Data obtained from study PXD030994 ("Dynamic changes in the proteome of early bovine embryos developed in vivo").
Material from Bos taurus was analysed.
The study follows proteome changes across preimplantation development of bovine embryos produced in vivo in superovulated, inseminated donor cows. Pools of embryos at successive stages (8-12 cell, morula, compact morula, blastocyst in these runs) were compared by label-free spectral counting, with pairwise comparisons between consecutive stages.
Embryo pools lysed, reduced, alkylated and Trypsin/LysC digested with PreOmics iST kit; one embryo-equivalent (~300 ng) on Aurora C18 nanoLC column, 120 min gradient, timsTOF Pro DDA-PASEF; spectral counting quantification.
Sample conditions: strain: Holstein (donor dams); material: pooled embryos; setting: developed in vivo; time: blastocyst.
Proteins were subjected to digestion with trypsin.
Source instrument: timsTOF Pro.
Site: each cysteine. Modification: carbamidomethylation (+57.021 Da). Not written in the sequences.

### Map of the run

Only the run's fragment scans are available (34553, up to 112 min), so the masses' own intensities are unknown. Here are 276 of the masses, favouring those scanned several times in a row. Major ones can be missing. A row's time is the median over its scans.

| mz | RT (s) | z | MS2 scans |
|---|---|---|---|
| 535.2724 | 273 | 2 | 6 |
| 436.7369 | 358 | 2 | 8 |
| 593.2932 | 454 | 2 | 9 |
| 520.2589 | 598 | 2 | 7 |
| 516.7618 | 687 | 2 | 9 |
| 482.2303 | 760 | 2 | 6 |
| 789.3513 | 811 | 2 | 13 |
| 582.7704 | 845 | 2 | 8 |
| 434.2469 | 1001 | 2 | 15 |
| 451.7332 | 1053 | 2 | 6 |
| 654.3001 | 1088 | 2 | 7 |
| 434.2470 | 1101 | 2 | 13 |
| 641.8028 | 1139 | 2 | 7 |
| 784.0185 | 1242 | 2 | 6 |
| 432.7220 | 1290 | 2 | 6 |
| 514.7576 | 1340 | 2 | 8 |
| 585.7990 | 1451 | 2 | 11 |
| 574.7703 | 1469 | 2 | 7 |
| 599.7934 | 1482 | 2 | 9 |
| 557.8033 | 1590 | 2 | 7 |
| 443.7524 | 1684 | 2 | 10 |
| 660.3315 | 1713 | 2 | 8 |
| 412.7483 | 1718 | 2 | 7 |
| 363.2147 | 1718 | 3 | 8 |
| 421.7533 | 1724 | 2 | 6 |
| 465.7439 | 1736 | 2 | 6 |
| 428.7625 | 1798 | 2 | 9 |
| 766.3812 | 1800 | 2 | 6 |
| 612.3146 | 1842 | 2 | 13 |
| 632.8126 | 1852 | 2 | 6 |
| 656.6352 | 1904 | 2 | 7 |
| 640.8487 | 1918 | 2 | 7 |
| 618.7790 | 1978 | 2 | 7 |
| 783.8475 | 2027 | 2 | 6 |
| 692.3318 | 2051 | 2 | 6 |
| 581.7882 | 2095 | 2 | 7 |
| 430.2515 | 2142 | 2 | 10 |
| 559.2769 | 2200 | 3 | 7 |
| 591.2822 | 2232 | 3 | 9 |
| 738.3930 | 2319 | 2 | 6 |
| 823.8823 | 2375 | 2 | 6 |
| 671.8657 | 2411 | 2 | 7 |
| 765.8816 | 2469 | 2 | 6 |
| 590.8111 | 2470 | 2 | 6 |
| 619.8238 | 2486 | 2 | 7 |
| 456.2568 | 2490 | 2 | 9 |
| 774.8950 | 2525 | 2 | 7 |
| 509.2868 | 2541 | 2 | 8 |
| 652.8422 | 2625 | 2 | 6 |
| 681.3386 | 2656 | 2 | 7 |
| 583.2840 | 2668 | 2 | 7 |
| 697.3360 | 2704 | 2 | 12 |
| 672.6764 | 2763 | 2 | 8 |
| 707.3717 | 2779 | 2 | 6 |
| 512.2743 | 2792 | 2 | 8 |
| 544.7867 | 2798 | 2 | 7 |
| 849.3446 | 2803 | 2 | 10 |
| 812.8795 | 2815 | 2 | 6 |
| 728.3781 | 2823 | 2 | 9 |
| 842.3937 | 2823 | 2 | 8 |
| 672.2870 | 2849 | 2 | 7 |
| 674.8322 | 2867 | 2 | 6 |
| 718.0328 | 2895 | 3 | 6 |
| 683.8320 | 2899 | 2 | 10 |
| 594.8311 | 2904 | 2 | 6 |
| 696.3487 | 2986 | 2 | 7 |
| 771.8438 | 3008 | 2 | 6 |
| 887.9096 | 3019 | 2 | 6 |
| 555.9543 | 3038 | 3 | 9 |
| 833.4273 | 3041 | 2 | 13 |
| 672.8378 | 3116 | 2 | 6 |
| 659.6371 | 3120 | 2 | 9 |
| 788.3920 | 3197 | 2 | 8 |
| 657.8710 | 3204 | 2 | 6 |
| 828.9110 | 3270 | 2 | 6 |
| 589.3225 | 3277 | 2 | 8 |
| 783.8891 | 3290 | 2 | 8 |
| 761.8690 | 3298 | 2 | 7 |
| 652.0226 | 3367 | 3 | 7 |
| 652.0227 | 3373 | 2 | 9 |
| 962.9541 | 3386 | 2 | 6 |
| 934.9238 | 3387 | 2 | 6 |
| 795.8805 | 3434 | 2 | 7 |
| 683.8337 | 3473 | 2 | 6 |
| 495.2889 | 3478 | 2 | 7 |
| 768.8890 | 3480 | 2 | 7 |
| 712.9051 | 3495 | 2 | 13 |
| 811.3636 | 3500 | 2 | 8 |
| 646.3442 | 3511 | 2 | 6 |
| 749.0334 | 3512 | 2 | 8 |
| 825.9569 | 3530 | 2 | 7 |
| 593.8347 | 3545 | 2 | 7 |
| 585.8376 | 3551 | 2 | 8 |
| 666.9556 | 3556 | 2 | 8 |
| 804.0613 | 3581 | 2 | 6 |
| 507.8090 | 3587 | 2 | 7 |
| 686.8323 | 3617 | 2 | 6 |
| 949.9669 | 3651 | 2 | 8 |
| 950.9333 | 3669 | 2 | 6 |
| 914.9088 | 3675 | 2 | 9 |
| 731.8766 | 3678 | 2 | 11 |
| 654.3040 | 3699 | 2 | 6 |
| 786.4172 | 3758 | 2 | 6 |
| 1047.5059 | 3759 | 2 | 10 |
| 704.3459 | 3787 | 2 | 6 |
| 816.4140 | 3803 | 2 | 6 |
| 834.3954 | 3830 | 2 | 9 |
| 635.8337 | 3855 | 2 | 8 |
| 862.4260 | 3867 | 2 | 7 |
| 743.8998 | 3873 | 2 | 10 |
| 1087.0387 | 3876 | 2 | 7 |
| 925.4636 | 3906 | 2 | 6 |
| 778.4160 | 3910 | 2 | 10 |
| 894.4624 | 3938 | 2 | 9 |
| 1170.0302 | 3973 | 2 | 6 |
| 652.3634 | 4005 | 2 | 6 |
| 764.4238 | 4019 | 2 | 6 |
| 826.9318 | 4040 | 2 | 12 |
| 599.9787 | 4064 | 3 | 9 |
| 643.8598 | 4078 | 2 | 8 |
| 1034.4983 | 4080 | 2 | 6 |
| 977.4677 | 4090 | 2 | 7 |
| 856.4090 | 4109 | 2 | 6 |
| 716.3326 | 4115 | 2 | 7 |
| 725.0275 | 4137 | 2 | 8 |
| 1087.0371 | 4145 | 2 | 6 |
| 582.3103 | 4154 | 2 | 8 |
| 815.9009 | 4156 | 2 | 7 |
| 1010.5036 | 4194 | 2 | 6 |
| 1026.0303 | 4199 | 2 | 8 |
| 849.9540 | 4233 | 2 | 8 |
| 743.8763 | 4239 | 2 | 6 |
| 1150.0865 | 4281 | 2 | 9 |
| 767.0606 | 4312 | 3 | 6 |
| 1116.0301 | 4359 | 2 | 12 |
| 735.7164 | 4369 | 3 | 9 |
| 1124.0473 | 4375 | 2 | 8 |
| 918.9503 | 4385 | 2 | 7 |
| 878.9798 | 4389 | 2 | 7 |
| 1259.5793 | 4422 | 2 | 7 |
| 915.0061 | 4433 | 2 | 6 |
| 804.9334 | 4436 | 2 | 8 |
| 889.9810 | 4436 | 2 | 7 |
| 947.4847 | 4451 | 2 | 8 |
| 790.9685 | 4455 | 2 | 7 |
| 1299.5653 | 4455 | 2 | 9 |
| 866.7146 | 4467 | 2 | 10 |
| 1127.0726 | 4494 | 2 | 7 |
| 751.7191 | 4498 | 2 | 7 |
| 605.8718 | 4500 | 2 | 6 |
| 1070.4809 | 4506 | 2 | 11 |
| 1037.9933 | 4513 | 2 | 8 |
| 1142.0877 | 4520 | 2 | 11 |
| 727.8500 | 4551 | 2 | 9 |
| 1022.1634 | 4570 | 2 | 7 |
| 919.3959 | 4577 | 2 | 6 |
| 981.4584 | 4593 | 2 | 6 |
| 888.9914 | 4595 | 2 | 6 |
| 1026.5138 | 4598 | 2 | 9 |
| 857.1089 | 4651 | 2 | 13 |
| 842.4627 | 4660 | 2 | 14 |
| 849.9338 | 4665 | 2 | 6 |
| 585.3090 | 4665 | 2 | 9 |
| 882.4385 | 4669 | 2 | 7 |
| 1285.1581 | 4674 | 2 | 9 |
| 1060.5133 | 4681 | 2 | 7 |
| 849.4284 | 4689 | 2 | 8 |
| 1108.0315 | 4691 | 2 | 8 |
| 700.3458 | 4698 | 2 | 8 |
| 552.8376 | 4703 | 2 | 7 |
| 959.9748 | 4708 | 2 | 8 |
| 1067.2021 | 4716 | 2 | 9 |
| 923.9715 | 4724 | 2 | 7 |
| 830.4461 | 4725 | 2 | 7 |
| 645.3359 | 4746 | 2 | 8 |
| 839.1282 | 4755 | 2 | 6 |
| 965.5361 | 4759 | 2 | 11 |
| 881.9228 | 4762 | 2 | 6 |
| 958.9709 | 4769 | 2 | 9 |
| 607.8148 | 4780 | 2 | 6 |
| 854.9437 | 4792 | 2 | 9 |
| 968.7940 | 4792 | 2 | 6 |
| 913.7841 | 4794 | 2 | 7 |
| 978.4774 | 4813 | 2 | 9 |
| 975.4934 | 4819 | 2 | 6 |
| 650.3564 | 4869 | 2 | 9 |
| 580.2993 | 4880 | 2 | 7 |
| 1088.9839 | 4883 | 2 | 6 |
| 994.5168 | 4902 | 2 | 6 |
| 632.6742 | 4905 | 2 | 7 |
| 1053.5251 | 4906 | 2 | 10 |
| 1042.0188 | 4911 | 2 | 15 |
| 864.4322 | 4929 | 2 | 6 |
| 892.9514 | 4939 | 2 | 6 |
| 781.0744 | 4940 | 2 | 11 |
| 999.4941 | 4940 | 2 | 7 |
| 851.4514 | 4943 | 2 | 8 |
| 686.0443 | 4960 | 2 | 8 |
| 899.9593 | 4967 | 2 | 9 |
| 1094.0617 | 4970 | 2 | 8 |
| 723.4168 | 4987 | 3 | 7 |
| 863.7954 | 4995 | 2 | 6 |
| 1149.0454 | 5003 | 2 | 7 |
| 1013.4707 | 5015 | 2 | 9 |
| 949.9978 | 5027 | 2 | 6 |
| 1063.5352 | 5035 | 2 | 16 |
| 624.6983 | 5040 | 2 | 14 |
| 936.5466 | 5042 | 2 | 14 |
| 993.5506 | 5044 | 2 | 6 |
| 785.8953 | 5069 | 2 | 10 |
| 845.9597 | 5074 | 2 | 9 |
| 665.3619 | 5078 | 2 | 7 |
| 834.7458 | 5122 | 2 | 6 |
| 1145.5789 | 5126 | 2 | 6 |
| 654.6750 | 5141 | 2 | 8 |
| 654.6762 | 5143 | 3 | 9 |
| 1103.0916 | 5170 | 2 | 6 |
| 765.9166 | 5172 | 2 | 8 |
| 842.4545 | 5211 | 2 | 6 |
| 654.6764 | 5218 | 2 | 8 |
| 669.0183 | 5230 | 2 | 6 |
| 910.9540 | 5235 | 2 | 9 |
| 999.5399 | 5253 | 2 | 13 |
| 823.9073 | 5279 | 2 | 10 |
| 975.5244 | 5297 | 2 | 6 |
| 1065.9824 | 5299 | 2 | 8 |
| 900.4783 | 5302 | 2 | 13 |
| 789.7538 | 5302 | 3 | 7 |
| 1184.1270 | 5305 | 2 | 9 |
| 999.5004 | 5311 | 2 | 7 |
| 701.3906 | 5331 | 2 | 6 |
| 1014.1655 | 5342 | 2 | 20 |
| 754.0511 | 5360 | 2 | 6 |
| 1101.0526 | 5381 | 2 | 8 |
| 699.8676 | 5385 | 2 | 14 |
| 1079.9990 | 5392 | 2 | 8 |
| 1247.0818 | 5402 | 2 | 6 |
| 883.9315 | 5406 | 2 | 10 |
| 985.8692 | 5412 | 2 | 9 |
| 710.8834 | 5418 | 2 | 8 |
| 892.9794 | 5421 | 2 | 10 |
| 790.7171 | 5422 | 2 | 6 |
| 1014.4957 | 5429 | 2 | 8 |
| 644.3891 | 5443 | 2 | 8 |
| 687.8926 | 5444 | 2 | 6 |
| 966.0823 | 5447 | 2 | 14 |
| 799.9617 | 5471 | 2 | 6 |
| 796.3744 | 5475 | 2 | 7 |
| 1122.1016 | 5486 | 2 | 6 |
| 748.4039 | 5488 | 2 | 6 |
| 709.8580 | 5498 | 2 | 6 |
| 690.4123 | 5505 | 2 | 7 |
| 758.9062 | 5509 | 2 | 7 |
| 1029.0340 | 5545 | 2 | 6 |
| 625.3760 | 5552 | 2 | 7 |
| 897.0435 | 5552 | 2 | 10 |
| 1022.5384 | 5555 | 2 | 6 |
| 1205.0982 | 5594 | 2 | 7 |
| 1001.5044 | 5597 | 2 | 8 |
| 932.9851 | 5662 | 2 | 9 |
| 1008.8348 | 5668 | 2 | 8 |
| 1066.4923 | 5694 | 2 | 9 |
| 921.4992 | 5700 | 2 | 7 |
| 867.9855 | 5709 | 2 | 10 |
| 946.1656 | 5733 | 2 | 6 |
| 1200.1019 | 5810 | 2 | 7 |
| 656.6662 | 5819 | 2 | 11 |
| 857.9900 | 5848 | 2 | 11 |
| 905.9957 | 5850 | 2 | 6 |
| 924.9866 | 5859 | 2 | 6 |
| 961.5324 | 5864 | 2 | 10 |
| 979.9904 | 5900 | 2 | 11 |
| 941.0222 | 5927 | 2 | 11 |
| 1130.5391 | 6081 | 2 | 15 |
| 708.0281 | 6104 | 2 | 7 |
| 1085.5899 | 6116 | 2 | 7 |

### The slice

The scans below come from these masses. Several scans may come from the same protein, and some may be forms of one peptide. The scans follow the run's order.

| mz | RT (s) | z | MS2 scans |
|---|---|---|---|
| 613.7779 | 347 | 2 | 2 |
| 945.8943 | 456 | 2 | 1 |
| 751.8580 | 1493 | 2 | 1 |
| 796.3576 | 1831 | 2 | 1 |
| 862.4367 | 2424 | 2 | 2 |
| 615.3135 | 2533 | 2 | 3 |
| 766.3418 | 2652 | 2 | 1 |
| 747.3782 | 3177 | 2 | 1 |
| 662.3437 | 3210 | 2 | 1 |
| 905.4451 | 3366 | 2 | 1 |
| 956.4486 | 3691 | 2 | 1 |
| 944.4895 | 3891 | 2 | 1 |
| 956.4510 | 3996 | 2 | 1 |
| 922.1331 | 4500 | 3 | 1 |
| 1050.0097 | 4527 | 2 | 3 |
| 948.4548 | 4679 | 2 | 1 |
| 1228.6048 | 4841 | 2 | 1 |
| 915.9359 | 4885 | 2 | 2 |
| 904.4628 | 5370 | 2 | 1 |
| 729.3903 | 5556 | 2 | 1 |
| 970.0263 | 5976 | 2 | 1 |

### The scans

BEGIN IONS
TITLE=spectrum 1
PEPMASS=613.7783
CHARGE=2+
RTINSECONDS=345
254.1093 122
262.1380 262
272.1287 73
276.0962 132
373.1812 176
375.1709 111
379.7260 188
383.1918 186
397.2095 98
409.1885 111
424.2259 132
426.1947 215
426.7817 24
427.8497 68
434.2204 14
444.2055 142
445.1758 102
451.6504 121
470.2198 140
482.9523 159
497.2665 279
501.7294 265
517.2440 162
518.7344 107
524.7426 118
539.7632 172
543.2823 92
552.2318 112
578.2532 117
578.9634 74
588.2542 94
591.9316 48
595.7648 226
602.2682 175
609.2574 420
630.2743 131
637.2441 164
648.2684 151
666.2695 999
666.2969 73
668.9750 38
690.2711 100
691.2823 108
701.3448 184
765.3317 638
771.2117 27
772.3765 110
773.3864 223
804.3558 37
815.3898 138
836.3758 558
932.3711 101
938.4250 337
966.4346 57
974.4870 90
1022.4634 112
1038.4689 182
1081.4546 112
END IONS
Marked peaks:
262.1380,y2 +DK
609.2574,y5 +AM(+15.99)E
666.2695,y6 +G
765.3317,y7 +V
1038.4689,y10 +TTA
836.3758,b9
648.2684,y6-H2O
701.3448,y7-CH4SO
772.3765,y8-CH4SO
444.2055,b5-H2O
Leading candidate: STTTAVGAM(+15.99)EDK (confidence 99%)
Protein: Testin (TES, Q2YDE9)

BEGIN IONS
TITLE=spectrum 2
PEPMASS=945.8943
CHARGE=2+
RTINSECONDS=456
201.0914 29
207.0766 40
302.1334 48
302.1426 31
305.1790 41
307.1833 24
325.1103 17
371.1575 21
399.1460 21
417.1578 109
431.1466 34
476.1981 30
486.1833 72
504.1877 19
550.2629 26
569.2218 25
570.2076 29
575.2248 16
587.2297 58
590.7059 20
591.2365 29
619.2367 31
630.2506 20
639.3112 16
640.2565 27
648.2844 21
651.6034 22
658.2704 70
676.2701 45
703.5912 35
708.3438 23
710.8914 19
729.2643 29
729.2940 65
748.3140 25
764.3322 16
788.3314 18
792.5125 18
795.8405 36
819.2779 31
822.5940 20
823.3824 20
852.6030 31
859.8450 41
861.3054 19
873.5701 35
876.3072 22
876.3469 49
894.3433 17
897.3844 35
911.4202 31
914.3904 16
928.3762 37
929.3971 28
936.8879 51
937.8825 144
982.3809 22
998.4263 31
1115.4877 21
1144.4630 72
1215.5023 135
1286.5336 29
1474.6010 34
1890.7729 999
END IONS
Marked peaks:
305.1790,y3 +SAK
708.3438,y8
1144.4630,y12
1215.5023,y13 +A
1286.5336,y14 +A
1474.6010,y16 +ST
859.8450,y18++ +ED
302.1334,b3 +TAE
417.1578,b4 +D
504.1877,b5 +S
676.2701,b7 +TA
894.3433,b9 +AM(+15.99)
399.1460,b4-H2O
486.1833,b5-H2O
587.2297,b6-H2O
729.2940,b8-H2O
936.8879,p-H2O++
1890.7729,p
Leading candidate: TAEDSTAAM(+15.99)SSDSATGSSAK (confidence 99%)
Protein: RNA-binding protein 47 (RBM47, A0A3Q1LLQ5)

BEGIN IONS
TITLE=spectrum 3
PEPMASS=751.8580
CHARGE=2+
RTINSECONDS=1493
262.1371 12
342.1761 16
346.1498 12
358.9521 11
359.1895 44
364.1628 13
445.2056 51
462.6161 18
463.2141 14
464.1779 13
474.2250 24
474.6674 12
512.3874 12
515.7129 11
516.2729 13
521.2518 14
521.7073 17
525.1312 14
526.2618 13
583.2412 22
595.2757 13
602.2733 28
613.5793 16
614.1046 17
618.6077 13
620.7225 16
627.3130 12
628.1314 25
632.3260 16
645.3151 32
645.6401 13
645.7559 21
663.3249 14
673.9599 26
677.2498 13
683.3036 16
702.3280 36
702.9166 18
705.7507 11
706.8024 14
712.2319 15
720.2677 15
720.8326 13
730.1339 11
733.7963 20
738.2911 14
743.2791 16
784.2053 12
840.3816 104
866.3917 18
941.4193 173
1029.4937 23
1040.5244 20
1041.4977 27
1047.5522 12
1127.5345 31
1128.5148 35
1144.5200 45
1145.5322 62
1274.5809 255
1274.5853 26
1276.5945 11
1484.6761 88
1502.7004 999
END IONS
Marked peaks:
262.1371,y2 +DK
359.1895,y3 +P
474.2250,y4 +D
602.2733,y5 +Q
840.3816,y7 +HT
941.4193,y8 +T
1127.5345,y10 +SV
1274.5853,y11 +F
702.3280,y12++ +E
463.2141,b4
663.3249,b6 +VT
1029.4937,b9 +HTQ
1144.5200,b10 +D
445.2056,b4-H2O
645.3151,b6-H2O
1502.7004,p
1145.5322,b10 M+1
Leading candidate: VEFSVTHTQDPDK (confidence 99%)
Protein: NIF3-like protein 1 (NIF3L1, Q05B89)

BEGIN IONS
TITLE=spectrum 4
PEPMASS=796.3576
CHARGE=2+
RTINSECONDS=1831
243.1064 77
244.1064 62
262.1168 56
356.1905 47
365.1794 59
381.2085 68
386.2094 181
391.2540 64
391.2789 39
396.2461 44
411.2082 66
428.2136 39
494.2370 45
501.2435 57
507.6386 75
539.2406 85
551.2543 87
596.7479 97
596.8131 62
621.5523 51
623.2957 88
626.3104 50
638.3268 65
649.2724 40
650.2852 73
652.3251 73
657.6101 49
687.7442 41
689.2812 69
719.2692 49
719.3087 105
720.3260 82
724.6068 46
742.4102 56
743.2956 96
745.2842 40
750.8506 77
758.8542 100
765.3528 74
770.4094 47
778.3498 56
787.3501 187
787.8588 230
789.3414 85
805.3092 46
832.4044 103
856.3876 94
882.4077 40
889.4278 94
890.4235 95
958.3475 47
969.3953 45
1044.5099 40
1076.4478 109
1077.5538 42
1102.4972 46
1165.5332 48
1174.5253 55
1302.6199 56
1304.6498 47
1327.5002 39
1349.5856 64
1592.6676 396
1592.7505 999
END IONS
Marked peaks:
386.2094,y3 +PNR
501.2435,y4 +D
719.3087,y6 +AM(+15.99)
832.4044,y7 +L
889.4278,y8 +G
1349.5856,y12
243.1064,b2 +QN
356.1905,b3 +L
539.2406,b5-NH3
743.2956,b7-NH3
856.3876,b8-NH3
787.3501,p-H2O++
787.8588,p-NH3++
428.2136,internal-NLAE
890.4235,y8 M+1
Leading candidate: QNLAEM(+15.99)GLAM(+15.99)DPNR (confidence 99%)
Protein: Nucleolar protein 16 (NOP16, Q5E996)

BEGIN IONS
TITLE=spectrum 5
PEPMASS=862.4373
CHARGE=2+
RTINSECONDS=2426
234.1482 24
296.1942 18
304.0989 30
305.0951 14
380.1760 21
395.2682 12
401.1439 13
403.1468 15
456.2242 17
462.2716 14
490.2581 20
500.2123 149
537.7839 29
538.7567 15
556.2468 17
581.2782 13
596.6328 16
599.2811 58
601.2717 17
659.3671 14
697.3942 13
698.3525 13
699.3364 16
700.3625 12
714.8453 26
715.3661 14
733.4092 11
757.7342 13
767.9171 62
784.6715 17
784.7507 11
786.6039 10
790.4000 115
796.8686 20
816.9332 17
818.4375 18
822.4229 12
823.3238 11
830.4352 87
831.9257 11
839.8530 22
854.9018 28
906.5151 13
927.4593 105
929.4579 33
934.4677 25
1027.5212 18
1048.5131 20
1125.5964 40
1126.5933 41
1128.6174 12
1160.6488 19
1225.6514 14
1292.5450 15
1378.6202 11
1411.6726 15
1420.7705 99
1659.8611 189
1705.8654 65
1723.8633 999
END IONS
Marked peaks:
234.1482,y2 +SK
790.4000,y9
927.4593,y10 +H
1125.5964,y12 +VV
1420.7705,y15 +PVV
767.9171,y16++ +N
304.0989,b2 +(+42.01)-M(+15.99)N
401.1439,b3 +P
500.2123,b4 +V
599.2811,b5 +V
698.3525,b6 +V
934.4677,b8 +VH
1048.5131,b10 +GG
715.3661,y8-H2O
581.2782,b5-H2O
830.4352,p-CH4SO++
1723.8633,p
296.1942,internal-PVV
1126.5933,y12 M+1
Leading candidate: (+42.01)-M(+15.99)NPVVVVHGGGASNISK (confidence 99%)
Protein: Isoaspartyl peptidase/L-asparaginase (ASRGL1, Q32LE5)

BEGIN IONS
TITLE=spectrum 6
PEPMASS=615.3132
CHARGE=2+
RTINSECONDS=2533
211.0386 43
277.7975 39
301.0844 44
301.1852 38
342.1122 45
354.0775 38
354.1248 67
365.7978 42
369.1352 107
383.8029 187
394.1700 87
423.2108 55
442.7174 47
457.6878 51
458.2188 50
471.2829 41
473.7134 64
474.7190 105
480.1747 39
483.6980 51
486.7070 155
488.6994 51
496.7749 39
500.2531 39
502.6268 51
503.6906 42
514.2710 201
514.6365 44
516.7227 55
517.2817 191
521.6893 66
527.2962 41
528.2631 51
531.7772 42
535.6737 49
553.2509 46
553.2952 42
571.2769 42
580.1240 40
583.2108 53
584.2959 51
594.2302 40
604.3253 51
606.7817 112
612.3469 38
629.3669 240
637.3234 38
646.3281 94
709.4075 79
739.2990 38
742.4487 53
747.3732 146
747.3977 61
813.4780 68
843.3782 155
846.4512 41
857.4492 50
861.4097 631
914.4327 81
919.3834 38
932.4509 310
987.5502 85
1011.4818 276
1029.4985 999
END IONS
Marked peaks:
517.2817,y4
646.3281,y5 +E
747.3732,y6 +T
861.4097,y7 +N
932.4509,y8 +A
1029.4985,y9 +P
584.2959,b6
500.2531,y4-NH3
914.4327,y8-H2O
458.2188,y8-NH3++
1011.4818,y9-H2O
Leading candidate: SLPANTEGWVR (confidence 99%)
Protein: Developmental pluripotency associated 4 (DPPA4, F1MUC3)

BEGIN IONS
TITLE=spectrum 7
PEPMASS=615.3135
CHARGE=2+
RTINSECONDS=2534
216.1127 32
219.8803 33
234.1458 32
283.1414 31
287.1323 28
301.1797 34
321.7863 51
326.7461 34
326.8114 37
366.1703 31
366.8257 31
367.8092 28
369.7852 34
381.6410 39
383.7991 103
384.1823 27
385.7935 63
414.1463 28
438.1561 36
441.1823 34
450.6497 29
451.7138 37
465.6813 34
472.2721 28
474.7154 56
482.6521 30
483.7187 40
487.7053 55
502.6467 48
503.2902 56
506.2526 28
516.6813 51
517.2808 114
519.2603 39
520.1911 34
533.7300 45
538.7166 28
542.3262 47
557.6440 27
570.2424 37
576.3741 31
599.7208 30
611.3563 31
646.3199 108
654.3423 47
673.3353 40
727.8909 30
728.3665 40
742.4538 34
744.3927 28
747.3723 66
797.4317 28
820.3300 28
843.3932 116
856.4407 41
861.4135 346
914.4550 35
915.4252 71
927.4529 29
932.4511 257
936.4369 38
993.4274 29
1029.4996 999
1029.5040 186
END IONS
The same precursor as scan 6 and at about the same time. Shared peaks include that scan's y4, y5, y6, y7, y8 and y9.
Marked peaks:
517.2808,y4
646.3199,y5 +E
747.3723,y6 +T
861.4135,y7 +N
932.4511,y8 +A
1029.5040,y9 +P
915.4252,y8-NH3
506.2526,y9-H2O++
287.1323,internal-ANT
384.1823,internal-PANT
Leading candidate: SLPANTEGWVR (confidence 99%)
Protein: Developmental pluripotency associated 4 (DPPA4, F1MUC3)

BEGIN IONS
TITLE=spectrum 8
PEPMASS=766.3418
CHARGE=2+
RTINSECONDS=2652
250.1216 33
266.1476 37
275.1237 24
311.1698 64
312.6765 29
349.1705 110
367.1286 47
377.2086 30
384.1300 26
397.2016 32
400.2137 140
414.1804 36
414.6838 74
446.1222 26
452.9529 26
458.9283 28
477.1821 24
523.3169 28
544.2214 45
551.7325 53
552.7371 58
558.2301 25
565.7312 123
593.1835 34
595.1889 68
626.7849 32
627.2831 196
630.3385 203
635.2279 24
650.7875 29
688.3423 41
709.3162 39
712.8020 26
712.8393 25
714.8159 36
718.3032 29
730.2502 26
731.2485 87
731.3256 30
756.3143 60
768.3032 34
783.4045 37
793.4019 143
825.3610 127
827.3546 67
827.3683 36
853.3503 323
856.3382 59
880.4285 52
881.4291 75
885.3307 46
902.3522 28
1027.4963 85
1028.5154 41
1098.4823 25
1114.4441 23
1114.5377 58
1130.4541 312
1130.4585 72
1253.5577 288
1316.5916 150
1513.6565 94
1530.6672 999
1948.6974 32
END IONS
Marked peaks:
349.1705,y3 +DSK
630.3385,y6 +PAI
793.4019,y7 +Y
397.2016,y7++
880.4285,y8 +S
1027.4963,y9 +F
1114.5377,y10 +S
1316.5916,y12 +SD
902.3522,b8
635.2279,b6-NH3
885.3307,b8-NH3
Leading candidate: SQSDSFSYPAIDSK (confidence 99%)
Protein: Serine/arginine repetitive matrix 2 (SRRM2, A0A3Q1M0D6)

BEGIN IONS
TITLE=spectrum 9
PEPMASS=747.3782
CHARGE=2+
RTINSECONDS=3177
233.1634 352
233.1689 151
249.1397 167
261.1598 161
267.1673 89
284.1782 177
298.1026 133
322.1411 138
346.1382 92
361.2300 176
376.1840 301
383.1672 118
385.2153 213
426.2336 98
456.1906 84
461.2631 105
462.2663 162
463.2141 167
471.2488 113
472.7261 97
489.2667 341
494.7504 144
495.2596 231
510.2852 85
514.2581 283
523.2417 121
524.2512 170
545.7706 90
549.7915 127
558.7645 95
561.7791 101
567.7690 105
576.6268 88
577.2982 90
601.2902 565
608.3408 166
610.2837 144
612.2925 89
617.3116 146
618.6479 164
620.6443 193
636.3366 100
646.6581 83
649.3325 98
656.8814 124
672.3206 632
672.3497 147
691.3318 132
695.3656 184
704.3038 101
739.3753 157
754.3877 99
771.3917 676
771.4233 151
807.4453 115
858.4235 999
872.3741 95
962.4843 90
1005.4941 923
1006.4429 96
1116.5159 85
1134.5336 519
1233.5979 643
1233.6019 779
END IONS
Marked peaks:
385.2153,y3 +THK
514.2581,y4 +E
601.2902,y5 +S
672.3206,y6 +A
771.3917,y7 +V
858.4235,y8 +S
1005.4941,y9 +F
1134.5336,y10 +E
567.7690,y10++
1233.6019,y11 +V
617.3116,y11++
261.1598,b2 +IF
489.2667,b4 +VE
636.3366,b5 +F
1116.5159,y10-H2O
558.7645,y10-H2O++
471.2488,b4-H2O
962.4843,b9-H2O
233.1634,a2
608.3408,a5
376.1840,internal-FVE
463.2141,internal-VEFS
Leading candidate: IFVEFSVASETHK (confidence 99%)
Protein: Poly(U)-binding-splicing factor PUF60 (PUF60, Q2HJG2)

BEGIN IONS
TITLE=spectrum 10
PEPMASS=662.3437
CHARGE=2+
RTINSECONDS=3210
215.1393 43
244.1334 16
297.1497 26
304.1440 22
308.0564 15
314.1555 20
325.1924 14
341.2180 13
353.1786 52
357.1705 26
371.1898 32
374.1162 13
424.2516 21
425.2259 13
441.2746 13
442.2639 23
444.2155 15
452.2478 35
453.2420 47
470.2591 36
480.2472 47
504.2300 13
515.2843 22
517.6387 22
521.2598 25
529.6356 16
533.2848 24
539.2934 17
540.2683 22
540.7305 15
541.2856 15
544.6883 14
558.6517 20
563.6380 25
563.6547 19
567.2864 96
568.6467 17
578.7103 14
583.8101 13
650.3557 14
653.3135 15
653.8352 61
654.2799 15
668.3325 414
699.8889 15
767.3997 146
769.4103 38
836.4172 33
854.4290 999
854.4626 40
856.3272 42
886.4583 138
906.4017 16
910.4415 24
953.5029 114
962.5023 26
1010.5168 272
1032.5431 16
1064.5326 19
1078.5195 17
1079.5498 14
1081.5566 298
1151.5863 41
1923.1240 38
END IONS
Marked peaks:
480.2472,y4
567.2864,y5 +S
668.3325,y6 +T
767.3997,y7 +V
854.4290,y8 +S
953.5029,y9 +V
1010.5168,y10 +G
1081.5566,y11 +A
541.2856,y11++
371.1898,b4
470.2591,b5 +V
1078.5195,b11
836.4172,y8-H2O
1064.5326,y11-NH3
353.1786,b4-H2O
452.2478,b5-H2O
215.1393,a2
442.2639,a5
653.8352,p-NH3++
341.2180,internal-IAGV
Leading candidate: EIAGVSVTSFSAR (confidence 99%)
Protein: NIF3-like protein 1 (NIF3L1, Q05B89)

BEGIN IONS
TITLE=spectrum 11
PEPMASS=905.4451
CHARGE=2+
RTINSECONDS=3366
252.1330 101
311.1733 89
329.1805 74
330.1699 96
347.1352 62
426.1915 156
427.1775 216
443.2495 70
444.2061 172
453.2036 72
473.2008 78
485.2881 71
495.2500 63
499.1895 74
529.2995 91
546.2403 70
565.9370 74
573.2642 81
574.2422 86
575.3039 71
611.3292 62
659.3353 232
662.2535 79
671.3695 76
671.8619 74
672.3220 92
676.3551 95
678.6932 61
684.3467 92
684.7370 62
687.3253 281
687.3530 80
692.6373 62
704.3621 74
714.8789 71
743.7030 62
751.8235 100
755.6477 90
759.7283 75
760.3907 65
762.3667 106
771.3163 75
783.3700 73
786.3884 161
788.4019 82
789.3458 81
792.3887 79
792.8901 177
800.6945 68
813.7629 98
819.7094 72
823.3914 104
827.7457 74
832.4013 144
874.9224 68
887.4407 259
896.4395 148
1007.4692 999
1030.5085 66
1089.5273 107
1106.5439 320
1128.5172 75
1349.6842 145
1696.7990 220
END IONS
Marked peaks:
762.3667,y6
1007.4692,y9 +TGS
1106.5439,y10 +V
1696.7990,y15
329.1805,b3 +LNT
444.2061,b4 +D
704.3621,b6 +LF
832.4013,b15++
1089.5273,y10-NH3
1349.6842,y12-NH3
783.3700,y14-NH3++
311.1733,b3-H2O
426.1915,b4-H2O
427.1775,b4-NH3
687.3253,b6-NH3
786.3884,b7-NH3
887.4407,b8-NH3
1030.5085,b10-H2O
823.3914,b15-H2O++
896.4395,p-H2O++
453.2036,internal-DHTV
Leading candidate: LNTDLFVTGSYDHTVK (confidence 90%)
Protein: U3 small nucleolar RNA-associated protein 15 homolog (UTP15, A7MB12)

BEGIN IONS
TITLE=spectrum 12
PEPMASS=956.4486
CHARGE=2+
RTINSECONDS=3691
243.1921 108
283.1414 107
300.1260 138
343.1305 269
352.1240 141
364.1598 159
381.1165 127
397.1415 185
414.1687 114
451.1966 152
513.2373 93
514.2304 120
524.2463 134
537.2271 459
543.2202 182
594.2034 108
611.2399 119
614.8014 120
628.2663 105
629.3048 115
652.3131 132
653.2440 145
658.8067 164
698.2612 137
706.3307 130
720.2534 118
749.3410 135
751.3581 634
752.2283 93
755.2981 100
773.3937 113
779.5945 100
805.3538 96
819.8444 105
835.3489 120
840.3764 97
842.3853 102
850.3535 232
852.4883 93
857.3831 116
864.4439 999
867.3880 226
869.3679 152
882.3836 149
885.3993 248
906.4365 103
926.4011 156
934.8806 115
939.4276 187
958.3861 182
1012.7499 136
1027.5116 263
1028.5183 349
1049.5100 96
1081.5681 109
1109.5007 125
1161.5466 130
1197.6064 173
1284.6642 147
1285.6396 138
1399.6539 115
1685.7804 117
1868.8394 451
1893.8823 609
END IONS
Marked peaks:
537.2271,y4
751.3581,y6 +TI
864.4439,y7 +L
1027.5116,y8 +Y
1197.6064,y10 +GI
1399.6539,y12 +DS
343.1305,b3 +NNN
414.1687,b4 +A
513.2373,b5 +V
628.2663,b6 +D
885.3993,b9 +SGI
1161.5466,b11 +YL
397.1415,b4-NH3
611.2399,b6-NH3
698.2612,b7-NH3
755.2981,b8-NH3
867.3880,b9-H2O
300.1260,internal-NNA
Leading candidate: NNNAVDSGIYLTIEM(+15.99)NK (confidence 99%)
Protein: Calcium-transporting ATPase (ATP2B1, A0A3Q1ND98)

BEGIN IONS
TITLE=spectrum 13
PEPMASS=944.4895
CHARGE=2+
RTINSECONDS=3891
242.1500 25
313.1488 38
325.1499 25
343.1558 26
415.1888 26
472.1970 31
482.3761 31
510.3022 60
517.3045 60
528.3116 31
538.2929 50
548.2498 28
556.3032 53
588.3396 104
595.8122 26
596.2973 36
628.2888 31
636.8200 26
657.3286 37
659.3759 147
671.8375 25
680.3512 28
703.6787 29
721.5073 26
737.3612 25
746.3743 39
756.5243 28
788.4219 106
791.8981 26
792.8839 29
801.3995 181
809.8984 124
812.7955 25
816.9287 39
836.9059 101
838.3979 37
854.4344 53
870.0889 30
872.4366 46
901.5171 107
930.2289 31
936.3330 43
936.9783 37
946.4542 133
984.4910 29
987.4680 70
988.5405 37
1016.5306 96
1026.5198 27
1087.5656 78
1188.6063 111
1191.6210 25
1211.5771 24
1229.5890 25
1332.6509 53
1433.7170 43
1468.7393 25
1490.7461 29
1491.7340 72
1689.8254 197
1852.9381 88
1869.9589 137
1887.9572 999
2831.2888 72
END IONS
Marked peaks:
517.3045,y5
588.3396,y6 +A
659.3759,y7 +A
788.4219,y8 +E
901.5171,y9 +L
1016.5306,y10 +D
1087.5656,y11 +A
1188.6063,y12 +T
1332.6509,y14 +GS
1433.7170,y15 +T
1490.7461,y16 +G
809.8984,y17++ +Q
1689.8254,y18 +A
556.3032,b6
801.3995,b9 +GST
872.4366,b10 +A
987.4680,b11 +D
1229.5890,b13 +LE
737.3612,y16-NH3++
836.9059,y18-NH3++
538.2929,b6-H2O
596.2973,b7-NH3
854.4344,b10-H2O
1211.5771,b13-H2O
528.3116,a6
1887.9572,p
Leading candidate: VVAQGTGSTADLEAALSAAR (confidence 99%)
Protein: Alanine--tRNA ligase (AARS2, A0AAA9SW81)

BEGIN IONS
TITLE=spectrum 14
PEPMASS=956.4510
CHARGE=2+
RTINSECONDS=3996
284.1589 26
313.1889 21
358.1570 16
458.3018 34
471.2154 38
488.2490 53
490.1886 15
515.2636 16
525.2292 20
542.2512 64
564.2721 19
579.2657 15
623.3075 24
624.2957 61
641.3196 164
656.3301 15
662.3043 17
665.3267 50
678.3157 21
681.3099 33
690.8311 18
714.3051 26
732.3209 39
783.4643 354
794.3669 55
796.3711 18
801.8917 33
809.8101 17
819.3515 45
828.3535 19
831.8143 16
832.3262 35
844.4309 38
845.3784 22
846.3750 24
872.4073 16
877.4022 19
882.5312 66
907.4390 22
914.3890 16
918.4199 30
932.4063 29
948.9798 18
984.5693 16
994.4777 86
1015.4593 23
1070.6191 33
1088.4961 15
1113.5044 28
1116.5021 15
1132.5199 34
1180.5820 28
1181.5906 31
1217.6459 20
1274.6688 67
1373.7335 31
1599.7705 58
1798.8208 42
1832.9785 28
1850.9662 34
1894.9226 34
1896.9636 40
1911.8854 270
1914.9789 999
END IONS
Marked peaks:
564.2721,y4
665.3267,y5 +T
794.3669,y6 +E
907.4390,y7 +L
994.4777,y8 +S
1180.5820,y10 +SV
1798.8208,y15
488.2490,b4
732.3209,b6 +DE
819.3515,b7 +S
918.4199,b8 +V
714.3051,b6-H2O
1911.8854,p
1181.5906,y10 M+1
Leading candidate: LCTLDESVSLETM(+15.99)IER (confidence 90%)
Protein: NIF3-like protein 1 (NIF3L1, Q05B89)

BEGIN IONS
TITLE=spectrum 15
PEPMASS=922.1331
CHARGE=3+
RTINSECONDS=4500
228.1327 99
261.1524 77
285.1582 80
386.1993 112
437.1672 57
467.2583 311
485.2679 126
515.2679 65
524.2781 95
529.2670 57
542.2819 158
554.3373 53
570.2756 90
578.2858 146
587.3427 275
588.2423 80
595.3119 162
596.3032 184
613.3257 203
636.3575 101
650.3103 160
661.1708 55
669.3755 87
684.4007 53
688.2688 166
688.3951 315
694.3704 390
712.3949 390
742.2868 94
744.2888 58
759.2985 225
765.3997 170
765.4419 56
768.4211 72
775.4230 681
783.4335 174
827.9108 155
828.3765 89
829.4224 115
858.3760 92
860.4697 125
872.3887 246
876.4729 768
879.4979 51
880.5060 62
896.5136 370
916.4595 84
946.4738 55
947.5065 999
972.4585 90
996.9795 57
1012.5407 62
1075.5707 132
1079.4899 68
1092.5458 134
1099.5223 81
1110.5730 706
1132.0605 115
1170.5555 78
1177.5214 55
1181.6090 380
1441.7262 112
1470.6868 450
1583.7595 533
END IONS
Marked peaks:
261.1524,y2 +NK
587.3427,y6
688.3951,y7 +T
775.4230,y8 +S
876.4729,y9 +T
947.5065,y10 +A
1110.5730,y11 +Y
1181.6090,y12 +A
228.1327,b2 +NL
285.1582,b3 +G
386.1993,b4 +T
485.2679,b5 +V
542.2819,b6 +G
613.3257,b7 +A
712.3949,b8 +V
783.4335,b9 +A
896.5136,b10 +L
1470.6868,b15
1583.7595,b16 +L
1092.5458,y11-H2O
1132.0605,y23-NH3++
467.2583,b5-H2O
524.2781,b6-H2O
595.3119,b7-H2O
596.3032,b7-NH3
879.4979,b10-NH3
684.4007,a8
916.4595,p-NH3+++
Leading candidate: NLGTVGAVALDCQGNLAYATSTGGIVNK (confidence 99%)
Protein: Isoaspartyl peptidase/L-asparaginase (ASRGL1, Q32LE5)

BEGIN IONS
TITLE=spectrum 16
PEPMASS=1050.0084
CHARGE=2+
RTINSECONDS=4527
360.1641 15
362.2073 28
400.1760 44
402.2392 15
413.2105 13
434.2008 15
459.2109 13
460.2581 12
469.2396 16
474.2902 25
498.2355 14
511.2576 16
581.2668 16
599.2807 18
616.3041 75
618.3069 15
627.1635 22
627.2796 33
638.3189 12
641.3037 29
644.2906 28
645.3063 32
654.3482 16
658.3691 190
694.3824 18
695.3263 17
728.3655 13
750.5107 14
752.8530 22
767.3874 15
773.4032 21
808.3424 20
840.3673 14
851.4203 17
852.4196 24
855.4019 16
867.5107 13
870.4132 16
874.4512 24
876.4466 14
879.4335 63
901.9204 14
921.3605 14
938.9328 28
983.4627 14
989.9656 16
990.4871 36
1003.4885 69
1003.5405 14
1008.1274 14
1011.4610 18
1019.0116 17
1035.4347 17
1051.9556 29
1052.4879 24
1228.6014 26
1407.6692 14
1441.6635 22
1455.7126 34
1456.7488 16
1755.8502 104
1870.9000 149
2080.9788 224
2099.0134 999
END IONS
Marked peaks:
474.2902,y4
658.3691,y6 +PS
773.4032,y7 +D
874.4512,y8 +T
1003.4885,y9 +E
1455.7126,y13
728.3655,y13++
1870.9000,y17
400.1760,b4
855.4019,b8
983.4627,b9 +Q
1441.6635,b13
870.4132,y16-NH3++
627.2796,b6-NH3
2099.0134,p
Leading candidate: DLNGPFPNQLETDPSLDVK (confidence 99%)
Protein: Serine/arginine repetitive matrix 2 (SRRM2, A0A3Q1M0D6)

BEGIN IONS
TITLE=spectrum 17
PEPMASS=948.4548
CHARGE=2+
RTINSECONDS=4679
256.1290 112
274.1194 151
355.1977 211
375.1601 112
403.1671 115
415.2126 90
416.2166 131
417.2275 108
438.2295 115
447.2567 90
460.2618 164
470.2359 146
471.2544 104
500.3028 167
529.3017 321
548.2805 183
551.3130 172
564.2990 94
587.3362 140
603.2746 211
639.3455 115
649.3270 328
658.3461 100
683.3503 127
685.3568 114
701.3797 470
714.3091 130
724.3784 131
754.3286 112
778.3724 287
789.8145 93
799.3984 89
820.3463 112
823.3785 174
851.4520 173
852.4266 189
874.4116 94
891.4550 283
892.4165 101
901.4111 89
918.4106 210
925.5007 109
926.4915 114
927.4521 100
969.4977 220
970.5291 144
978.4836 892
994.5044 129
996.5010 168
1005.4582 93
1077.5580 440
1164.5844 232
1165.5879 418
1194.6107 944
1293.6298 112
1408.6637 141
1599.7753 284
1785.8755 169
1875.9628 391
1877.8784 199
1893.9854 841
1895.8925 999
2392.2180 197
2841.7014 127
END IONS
Compared with scan 14, the neutral mass is about 15.99 Da lighter. Recurring here: that scan's b8. Moved by the same mass: that scan's y4 to 548.2805, y5 to 649.3270, y6 to 778.3724, y7 to 891.4550, y8 to 978.4836.
Marked peaks:
548.2805,y4
649.3270,y5 +T
778.3724,y6 +E
891.4550,y7 +L
978.4836,y8 +S
1077.5580,y9 +V
1164.5844,y10 +S
1293.6298,y11 +E
1408.6637,y12 +D
274.1194,b2 +LC
375.1601,b3 +T
603.2746,b5 +LD
918.4106,b8 +ESV
1005.4582,b9 +S
874.4116,y7-NH3
470.2359,b4-H2O
714.3091,b6-H2O
1895.8925,p
Leading candidate: LCTLDESVSLETMIER (confidence 99%)
Protein: NIF3-like protein 1 (NIF3L1, Q05B89)

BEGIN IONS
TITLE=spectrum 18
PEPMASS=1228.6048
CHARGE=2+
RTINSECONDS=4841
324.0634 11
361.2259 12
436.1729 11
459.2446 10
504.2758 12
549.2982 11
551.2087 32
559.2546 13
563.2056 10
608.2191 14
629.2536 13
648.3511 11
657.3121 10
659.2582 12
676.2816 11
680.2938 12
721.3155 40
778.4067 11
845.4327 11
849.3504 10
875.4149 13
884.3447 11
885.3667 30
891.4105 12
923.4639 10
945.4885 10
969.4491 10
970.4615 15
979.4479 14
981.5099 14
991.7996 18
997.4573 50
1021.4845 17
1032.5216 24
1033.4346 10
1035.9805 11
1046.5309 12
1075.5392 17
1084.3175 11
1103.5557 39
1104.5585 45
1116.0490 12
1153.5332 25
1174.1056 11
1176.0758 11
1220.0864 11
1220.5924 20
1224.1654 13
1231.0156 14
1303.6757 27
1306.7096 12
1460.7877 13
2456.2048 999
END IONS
Marked peaks:
361.2259,y3 +SVR
549.2982,y5 +TS
648.3511,y6 +V
945.4885,y9 +PAE
1032.5216,y10 +S
1103.5557,y11 +A
1303.6757,y13 +SL
436.1729,b4
551.2087,b5 +D
608.2191,b6 +G
721.3155,b7 +L
997.4573,b9 +YI
1153.5332,b11 +GV
778.4067,y16-NH3++
979.4479,b9-H2O
1220.0864,p-NH3++
2456.2048,p
1104.5585,y11 M+1
1220.5924,p-NH3++ M+1
Leading candidate: YSGQDGLYIGVSLASPAEVTSSVR (confidence 90%)
Protein: GATA binding protein 6 (GATA6, F1N1M2)

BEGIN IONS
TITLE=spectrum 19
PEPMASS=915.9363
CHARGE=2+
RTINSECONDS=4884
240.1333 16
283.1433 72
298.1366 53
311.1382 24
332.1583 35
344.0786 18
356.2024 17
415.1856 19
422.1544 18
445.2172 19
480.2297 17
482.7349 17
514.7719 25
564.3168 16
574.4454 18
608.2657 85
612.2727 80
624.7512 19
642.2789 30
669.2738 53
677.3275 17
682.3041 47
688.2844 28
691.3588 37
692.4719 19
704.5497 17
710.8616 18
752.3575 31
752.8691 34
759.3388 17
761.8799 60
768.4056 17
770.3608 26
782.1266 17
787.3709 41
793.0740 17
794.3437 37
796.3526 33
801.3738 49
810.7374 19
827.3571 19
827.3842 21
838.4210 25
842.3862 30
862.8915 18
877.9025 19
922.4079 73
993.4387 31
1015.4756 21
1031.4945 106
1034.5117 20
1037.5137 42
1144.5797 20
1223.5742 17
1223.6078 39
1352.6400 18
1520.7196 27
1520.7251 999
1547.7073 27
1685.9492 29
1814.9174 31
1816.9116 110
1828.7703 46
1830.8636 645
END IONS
Marked peaks:
691.3588,y6
838.4210,y7 +F
1037.5137,y9 +QA
1223.6078,y10 +W
1352.6400,y11 +E
1520.7251,y13 +PA
842.3862,y14++ +Y
311.1382,b2 +FY
608.2657,b5 +PAE
794.3437,b6 +W
922.4079,b7 +Q
993.4387,b8 +A
752.3575,y13-NH3++
283.1433,a2
1830.8636,p
298.1366,internal-PAE
332.1583,internal-YPA
612.2727,internal-PAEWQ
Leading candidate: FYPAEWQAFTDSLQK (confidence 99%)
Protein: Nucleolar protein 16 (NOP16, Q5E996)

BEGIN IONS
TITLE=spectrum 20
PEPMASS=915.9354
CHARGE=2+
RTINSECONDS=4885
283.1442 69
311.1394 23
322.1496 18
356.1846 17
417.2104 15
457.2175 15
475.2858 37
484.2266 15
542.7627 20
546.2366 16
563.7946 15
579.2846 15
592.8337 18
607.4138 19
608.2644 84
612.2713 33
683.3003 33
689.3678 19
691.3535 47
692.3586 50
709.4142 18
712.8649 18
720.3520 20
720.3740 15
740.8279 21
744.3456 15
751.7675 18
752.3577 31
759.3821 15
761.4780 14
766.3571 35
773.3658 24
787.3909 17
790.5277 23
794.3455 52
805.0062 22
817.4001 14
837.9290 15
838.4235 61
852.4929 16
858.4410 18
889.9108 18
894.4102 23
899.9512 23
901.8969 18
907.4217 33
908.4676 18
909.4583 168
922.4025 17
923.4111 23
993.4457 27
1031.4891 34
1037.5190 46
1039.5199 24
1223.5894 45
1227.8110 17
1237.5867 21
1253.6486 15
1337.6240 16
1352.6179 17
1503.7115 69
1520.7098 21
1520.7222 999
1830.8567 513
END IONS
The same precursor as scan 19 and at about the same time. Shared peaks include scan 19's b7, b8, y6, y7, y9, y10, y11 and y13.
Marked peaks:
475.2858,y4
691.3535,y6 +TD
838.4235,y7 +F
909.4583,y8 +A
1037.5190,y9 +Q
1223.5894,y10 +W
1352.6179,y11 +E
1520.7222,y13 +PA
311.1394,b2 +FY
608.2644,b5 +PAE
794.3455,b6 +W
922.4025,b7 +Q
993.4457,b8 +A
1503.7115,y13-NH3
752.3577,y13-NH3++
283.1442,a2
894.4102,a7
907.4217,p-NH3++
1830.8567,p
612.2713,internal-PAEWQ
Leading candidate: FYPAEWQAFTDSLQK (confidence 99%)
Protein: Nucleolar protein 16 (NOP16, Q5E996)

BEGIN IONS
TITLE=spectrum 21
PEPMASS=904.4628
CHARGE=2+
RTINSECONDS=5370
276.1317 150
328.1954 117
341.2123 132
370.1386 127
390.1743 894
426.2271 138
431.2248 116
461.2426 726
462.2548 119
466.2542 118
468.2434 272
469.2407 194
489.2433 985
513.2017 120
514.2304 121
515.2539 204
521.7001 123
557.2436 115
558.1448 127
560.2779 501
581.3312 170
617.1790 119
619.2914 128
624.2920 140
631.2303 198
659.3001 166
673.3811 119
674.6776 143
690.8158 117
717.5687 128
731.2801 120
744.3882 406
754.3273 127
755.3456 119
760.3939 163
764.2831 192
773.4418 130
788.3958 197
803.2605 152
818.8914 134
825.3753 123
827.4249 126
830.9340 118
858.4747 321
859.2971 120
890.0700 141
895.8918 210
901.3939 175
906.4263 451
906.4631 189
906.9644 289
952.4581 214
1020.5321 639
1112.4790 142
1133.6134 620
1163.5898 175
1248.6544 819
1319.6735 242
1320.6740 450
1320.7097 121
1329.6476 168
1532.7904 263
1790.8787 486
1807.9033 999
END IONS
Marked peaks:
468.2434,y4
581.3312,y5 +L
744.3882,y6 +Y
1020.5321,y8 +YL
1133.6134,y9 +L
1248.6544,y10 +D
1319.6735,y11 +A
1532.7904,y13 +NV
830.9340,y14++ +Q
276.1317,b2 +FQ
390.1743,b3 +N
489.2433,b4 +V
560.2779,b5 +A
788.3958,b7 +DL
760.3939,a7
Leading candidate: FQNVADLYLYLYSAK (confidence 99%)
Protein: Glycine--tRNA ligase (GARS1, A5D7A2)

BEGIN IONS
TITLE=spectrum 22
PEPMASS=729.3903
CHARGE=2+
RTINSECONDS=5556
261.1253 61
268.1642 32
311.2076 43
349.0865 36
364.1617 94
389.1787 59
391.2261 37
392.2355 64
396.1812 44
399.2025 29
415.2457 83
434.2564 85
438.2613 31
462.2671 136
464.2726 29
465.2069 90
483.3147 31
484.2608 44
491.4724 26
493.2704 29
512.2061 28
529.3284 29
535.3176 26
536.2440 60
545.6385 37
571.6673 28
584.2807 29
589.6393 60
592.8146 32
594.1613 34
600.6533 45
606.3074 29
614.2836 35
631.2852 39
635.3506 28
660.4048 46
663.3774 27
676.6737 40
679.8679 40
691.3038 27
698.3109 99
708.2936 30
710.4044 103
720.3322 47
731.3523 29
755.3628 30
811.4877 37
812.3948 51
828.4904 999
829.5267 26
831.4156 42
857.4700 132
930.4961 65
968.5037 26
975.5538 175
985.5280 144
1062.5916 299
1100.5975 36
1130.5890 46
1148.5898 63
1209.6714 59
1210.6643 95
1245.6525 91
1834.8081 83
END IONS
Marked peaks:
391.2261,y3 +PFK
462.2671,y4 +A
660.4048,y6 +VV
828.4904,y8 +PA
975.5538,y9 +F
1062.5916,y10 +S
1209.6714,y11 +F
465.2069,b4-H2O
268.1642,internal-PAV
535.3176,internal-PAVVAP
Leading candidate: TFFSFPAVVAPFK (confidence 99%)
Protein: Glycine--tRNA ligase (GARS1, A5D7A2)

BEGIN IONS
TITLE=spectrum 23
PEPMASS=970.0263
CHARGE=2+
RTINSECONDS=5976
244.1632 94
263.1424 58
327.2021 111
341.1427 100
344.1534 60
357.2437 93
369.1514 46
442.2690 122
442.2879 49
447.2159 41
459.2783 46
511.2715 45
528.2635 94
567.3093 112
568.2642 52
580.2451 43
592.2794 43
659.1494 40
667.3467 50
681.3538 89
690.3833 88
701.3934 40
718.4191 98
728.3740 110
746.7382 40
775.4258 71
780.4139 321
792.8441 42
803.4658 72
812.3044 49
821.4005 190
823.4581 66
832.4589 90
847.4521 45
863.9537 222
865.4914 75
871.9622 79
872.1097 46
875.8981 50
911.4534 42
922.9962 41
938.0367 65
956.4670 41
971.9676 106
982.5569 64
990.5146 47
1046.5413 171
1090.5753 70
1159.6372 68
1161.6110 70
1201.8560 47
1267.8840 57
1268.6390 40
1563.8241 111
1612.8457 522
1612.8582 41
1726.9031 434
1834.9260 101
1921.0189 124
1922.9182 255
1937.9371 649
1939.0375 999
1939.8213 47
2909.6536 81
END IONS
Marked peaks:
244.1632,y2 +PK
357.2437,y3 +L
690.3833,y6 +M(+15.99)SV
803.4658,y7 +I
1046.5413,y9 +NE
1159.6372,y10 +L
1612.8582,y14
1726.9031,y15 +N
863.9537,y15++
327.2021,b3 +LVN
667.3467,b6 +PDQ
780.4139,b7 +L
982.5569,y9-CH4SO
990.5146,b9-NH3
938.0367,p-CH4SO++
341.1427,internal-PDQ
567.3093,internal-PDQLL
681.3538,internal-PDQLLN
Leading candidate: LVNPDQLLNEIM(+15.99)SVLPK (confidence 99%)
Protein: Maternal embryonic leucine zipper kinase (MELK, A9Q1J5)

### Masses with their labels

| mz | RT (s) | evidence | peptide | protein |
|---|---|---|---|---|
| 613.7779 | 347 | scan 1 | STTTAVGAM(+15.99)EDK | TES |
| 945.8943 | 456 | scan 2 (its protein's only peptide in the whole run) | TAEDSTAAM(+15.99)SSDSATGSSAK | RBM47 (rests on one peptide) |
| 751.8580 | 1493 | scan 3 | VEFSVTHTQDPDK | NIF3L1 |
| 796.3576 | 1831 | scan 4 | QNLAEM(+15.99)GLAM(+15.99)DPNR | NOP16 |
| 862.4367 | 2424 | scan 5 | (+42.01)-M(+15.99)NPVVVVHGGGASNISK | ASRGL1 |
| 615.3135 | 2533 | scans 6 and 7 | SLPANTEGWVR | DPPA4 |
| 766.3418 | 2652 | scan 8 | SQSDSFSYPAIDSK | SRRM2 |
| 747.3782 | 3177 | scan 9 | IFVEFSVASETHK | PUF60 |
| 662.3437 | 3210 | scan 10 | EIAGVSVTSFSAR | NIF3L1 |
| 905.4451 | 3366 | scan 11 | LNTDLFVTGSYDHTVK | UTP15 |
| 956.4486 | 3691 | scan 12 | NNNAVDSGIYLTIEM(+15.99)NK | ATP2B1 |
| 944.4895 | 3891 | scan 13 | VVAQGTGSTADLEAALSAAR | AARS2 |
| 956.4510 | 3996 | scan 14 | LCTLDESVSLETM(+15.99)IER | NIF3L1 |
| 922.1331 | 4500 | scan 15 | NLGTVGAVALDCQGNLAYATSTGGIVNK | ASRGL1 |
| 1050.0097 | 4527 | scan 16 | DLNGPFPNQLETDPSLDVK | SRRM2 |
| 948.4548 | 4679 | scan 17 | LCTLDESVSLETMIER | NIF3L1 |
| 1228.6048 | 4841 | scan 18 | YSGQDGLYIGVSLASPAEVTSSVR | GATA6 |
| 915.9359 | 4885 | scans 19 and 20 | FYPAEWQAFTDSLQK | NOP16 |
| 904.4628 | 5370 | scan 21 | FQNVADLYLYLYSAK | GARS1 |
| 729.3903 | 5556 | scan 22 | TFFSFPAVVAPFK | GARS1 |
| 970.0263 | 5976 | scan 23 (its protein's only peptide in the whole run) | LVNPDQLLNEIM(+15.99)SVLPK | MELK (rests on one peptide) |

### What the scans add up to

- Scans 3, 10, 14 and 17: 3 peptides of NIF3-like protein 1 (NIF3L1, Q05B89). These scans cover residues 169-181, 188-200 and 253-268 of its 377 residues.
- Scans 4, 19 and 20: 2 peptides of Nucleolar protein 16 (NOP16, Q5E996). These scans cover residues 51-64 and 158-172 of its 178 residues.
- Scans 5 and 15: 2 peptides of Isoaspartyl peptidase/L-asparaginase (ASRGL1, Q32LE5). These scans cover residues 1-17 and 165-192 of its 308 residues.
- Scans 8 and 16: 2 peptides of Serine/arginine repetitive matrix 2 (SRRM2, A0A3Q1M0D6). These scans cover residues 1124-1137 and 1337-1355 of its 2741 residues.
- Scans 21 and 22: 2 peptides of Glycine--tRNA ligase (GARS1, A5D7A2). These scans cover residues 365-379 and 603-615 of its 739 residues.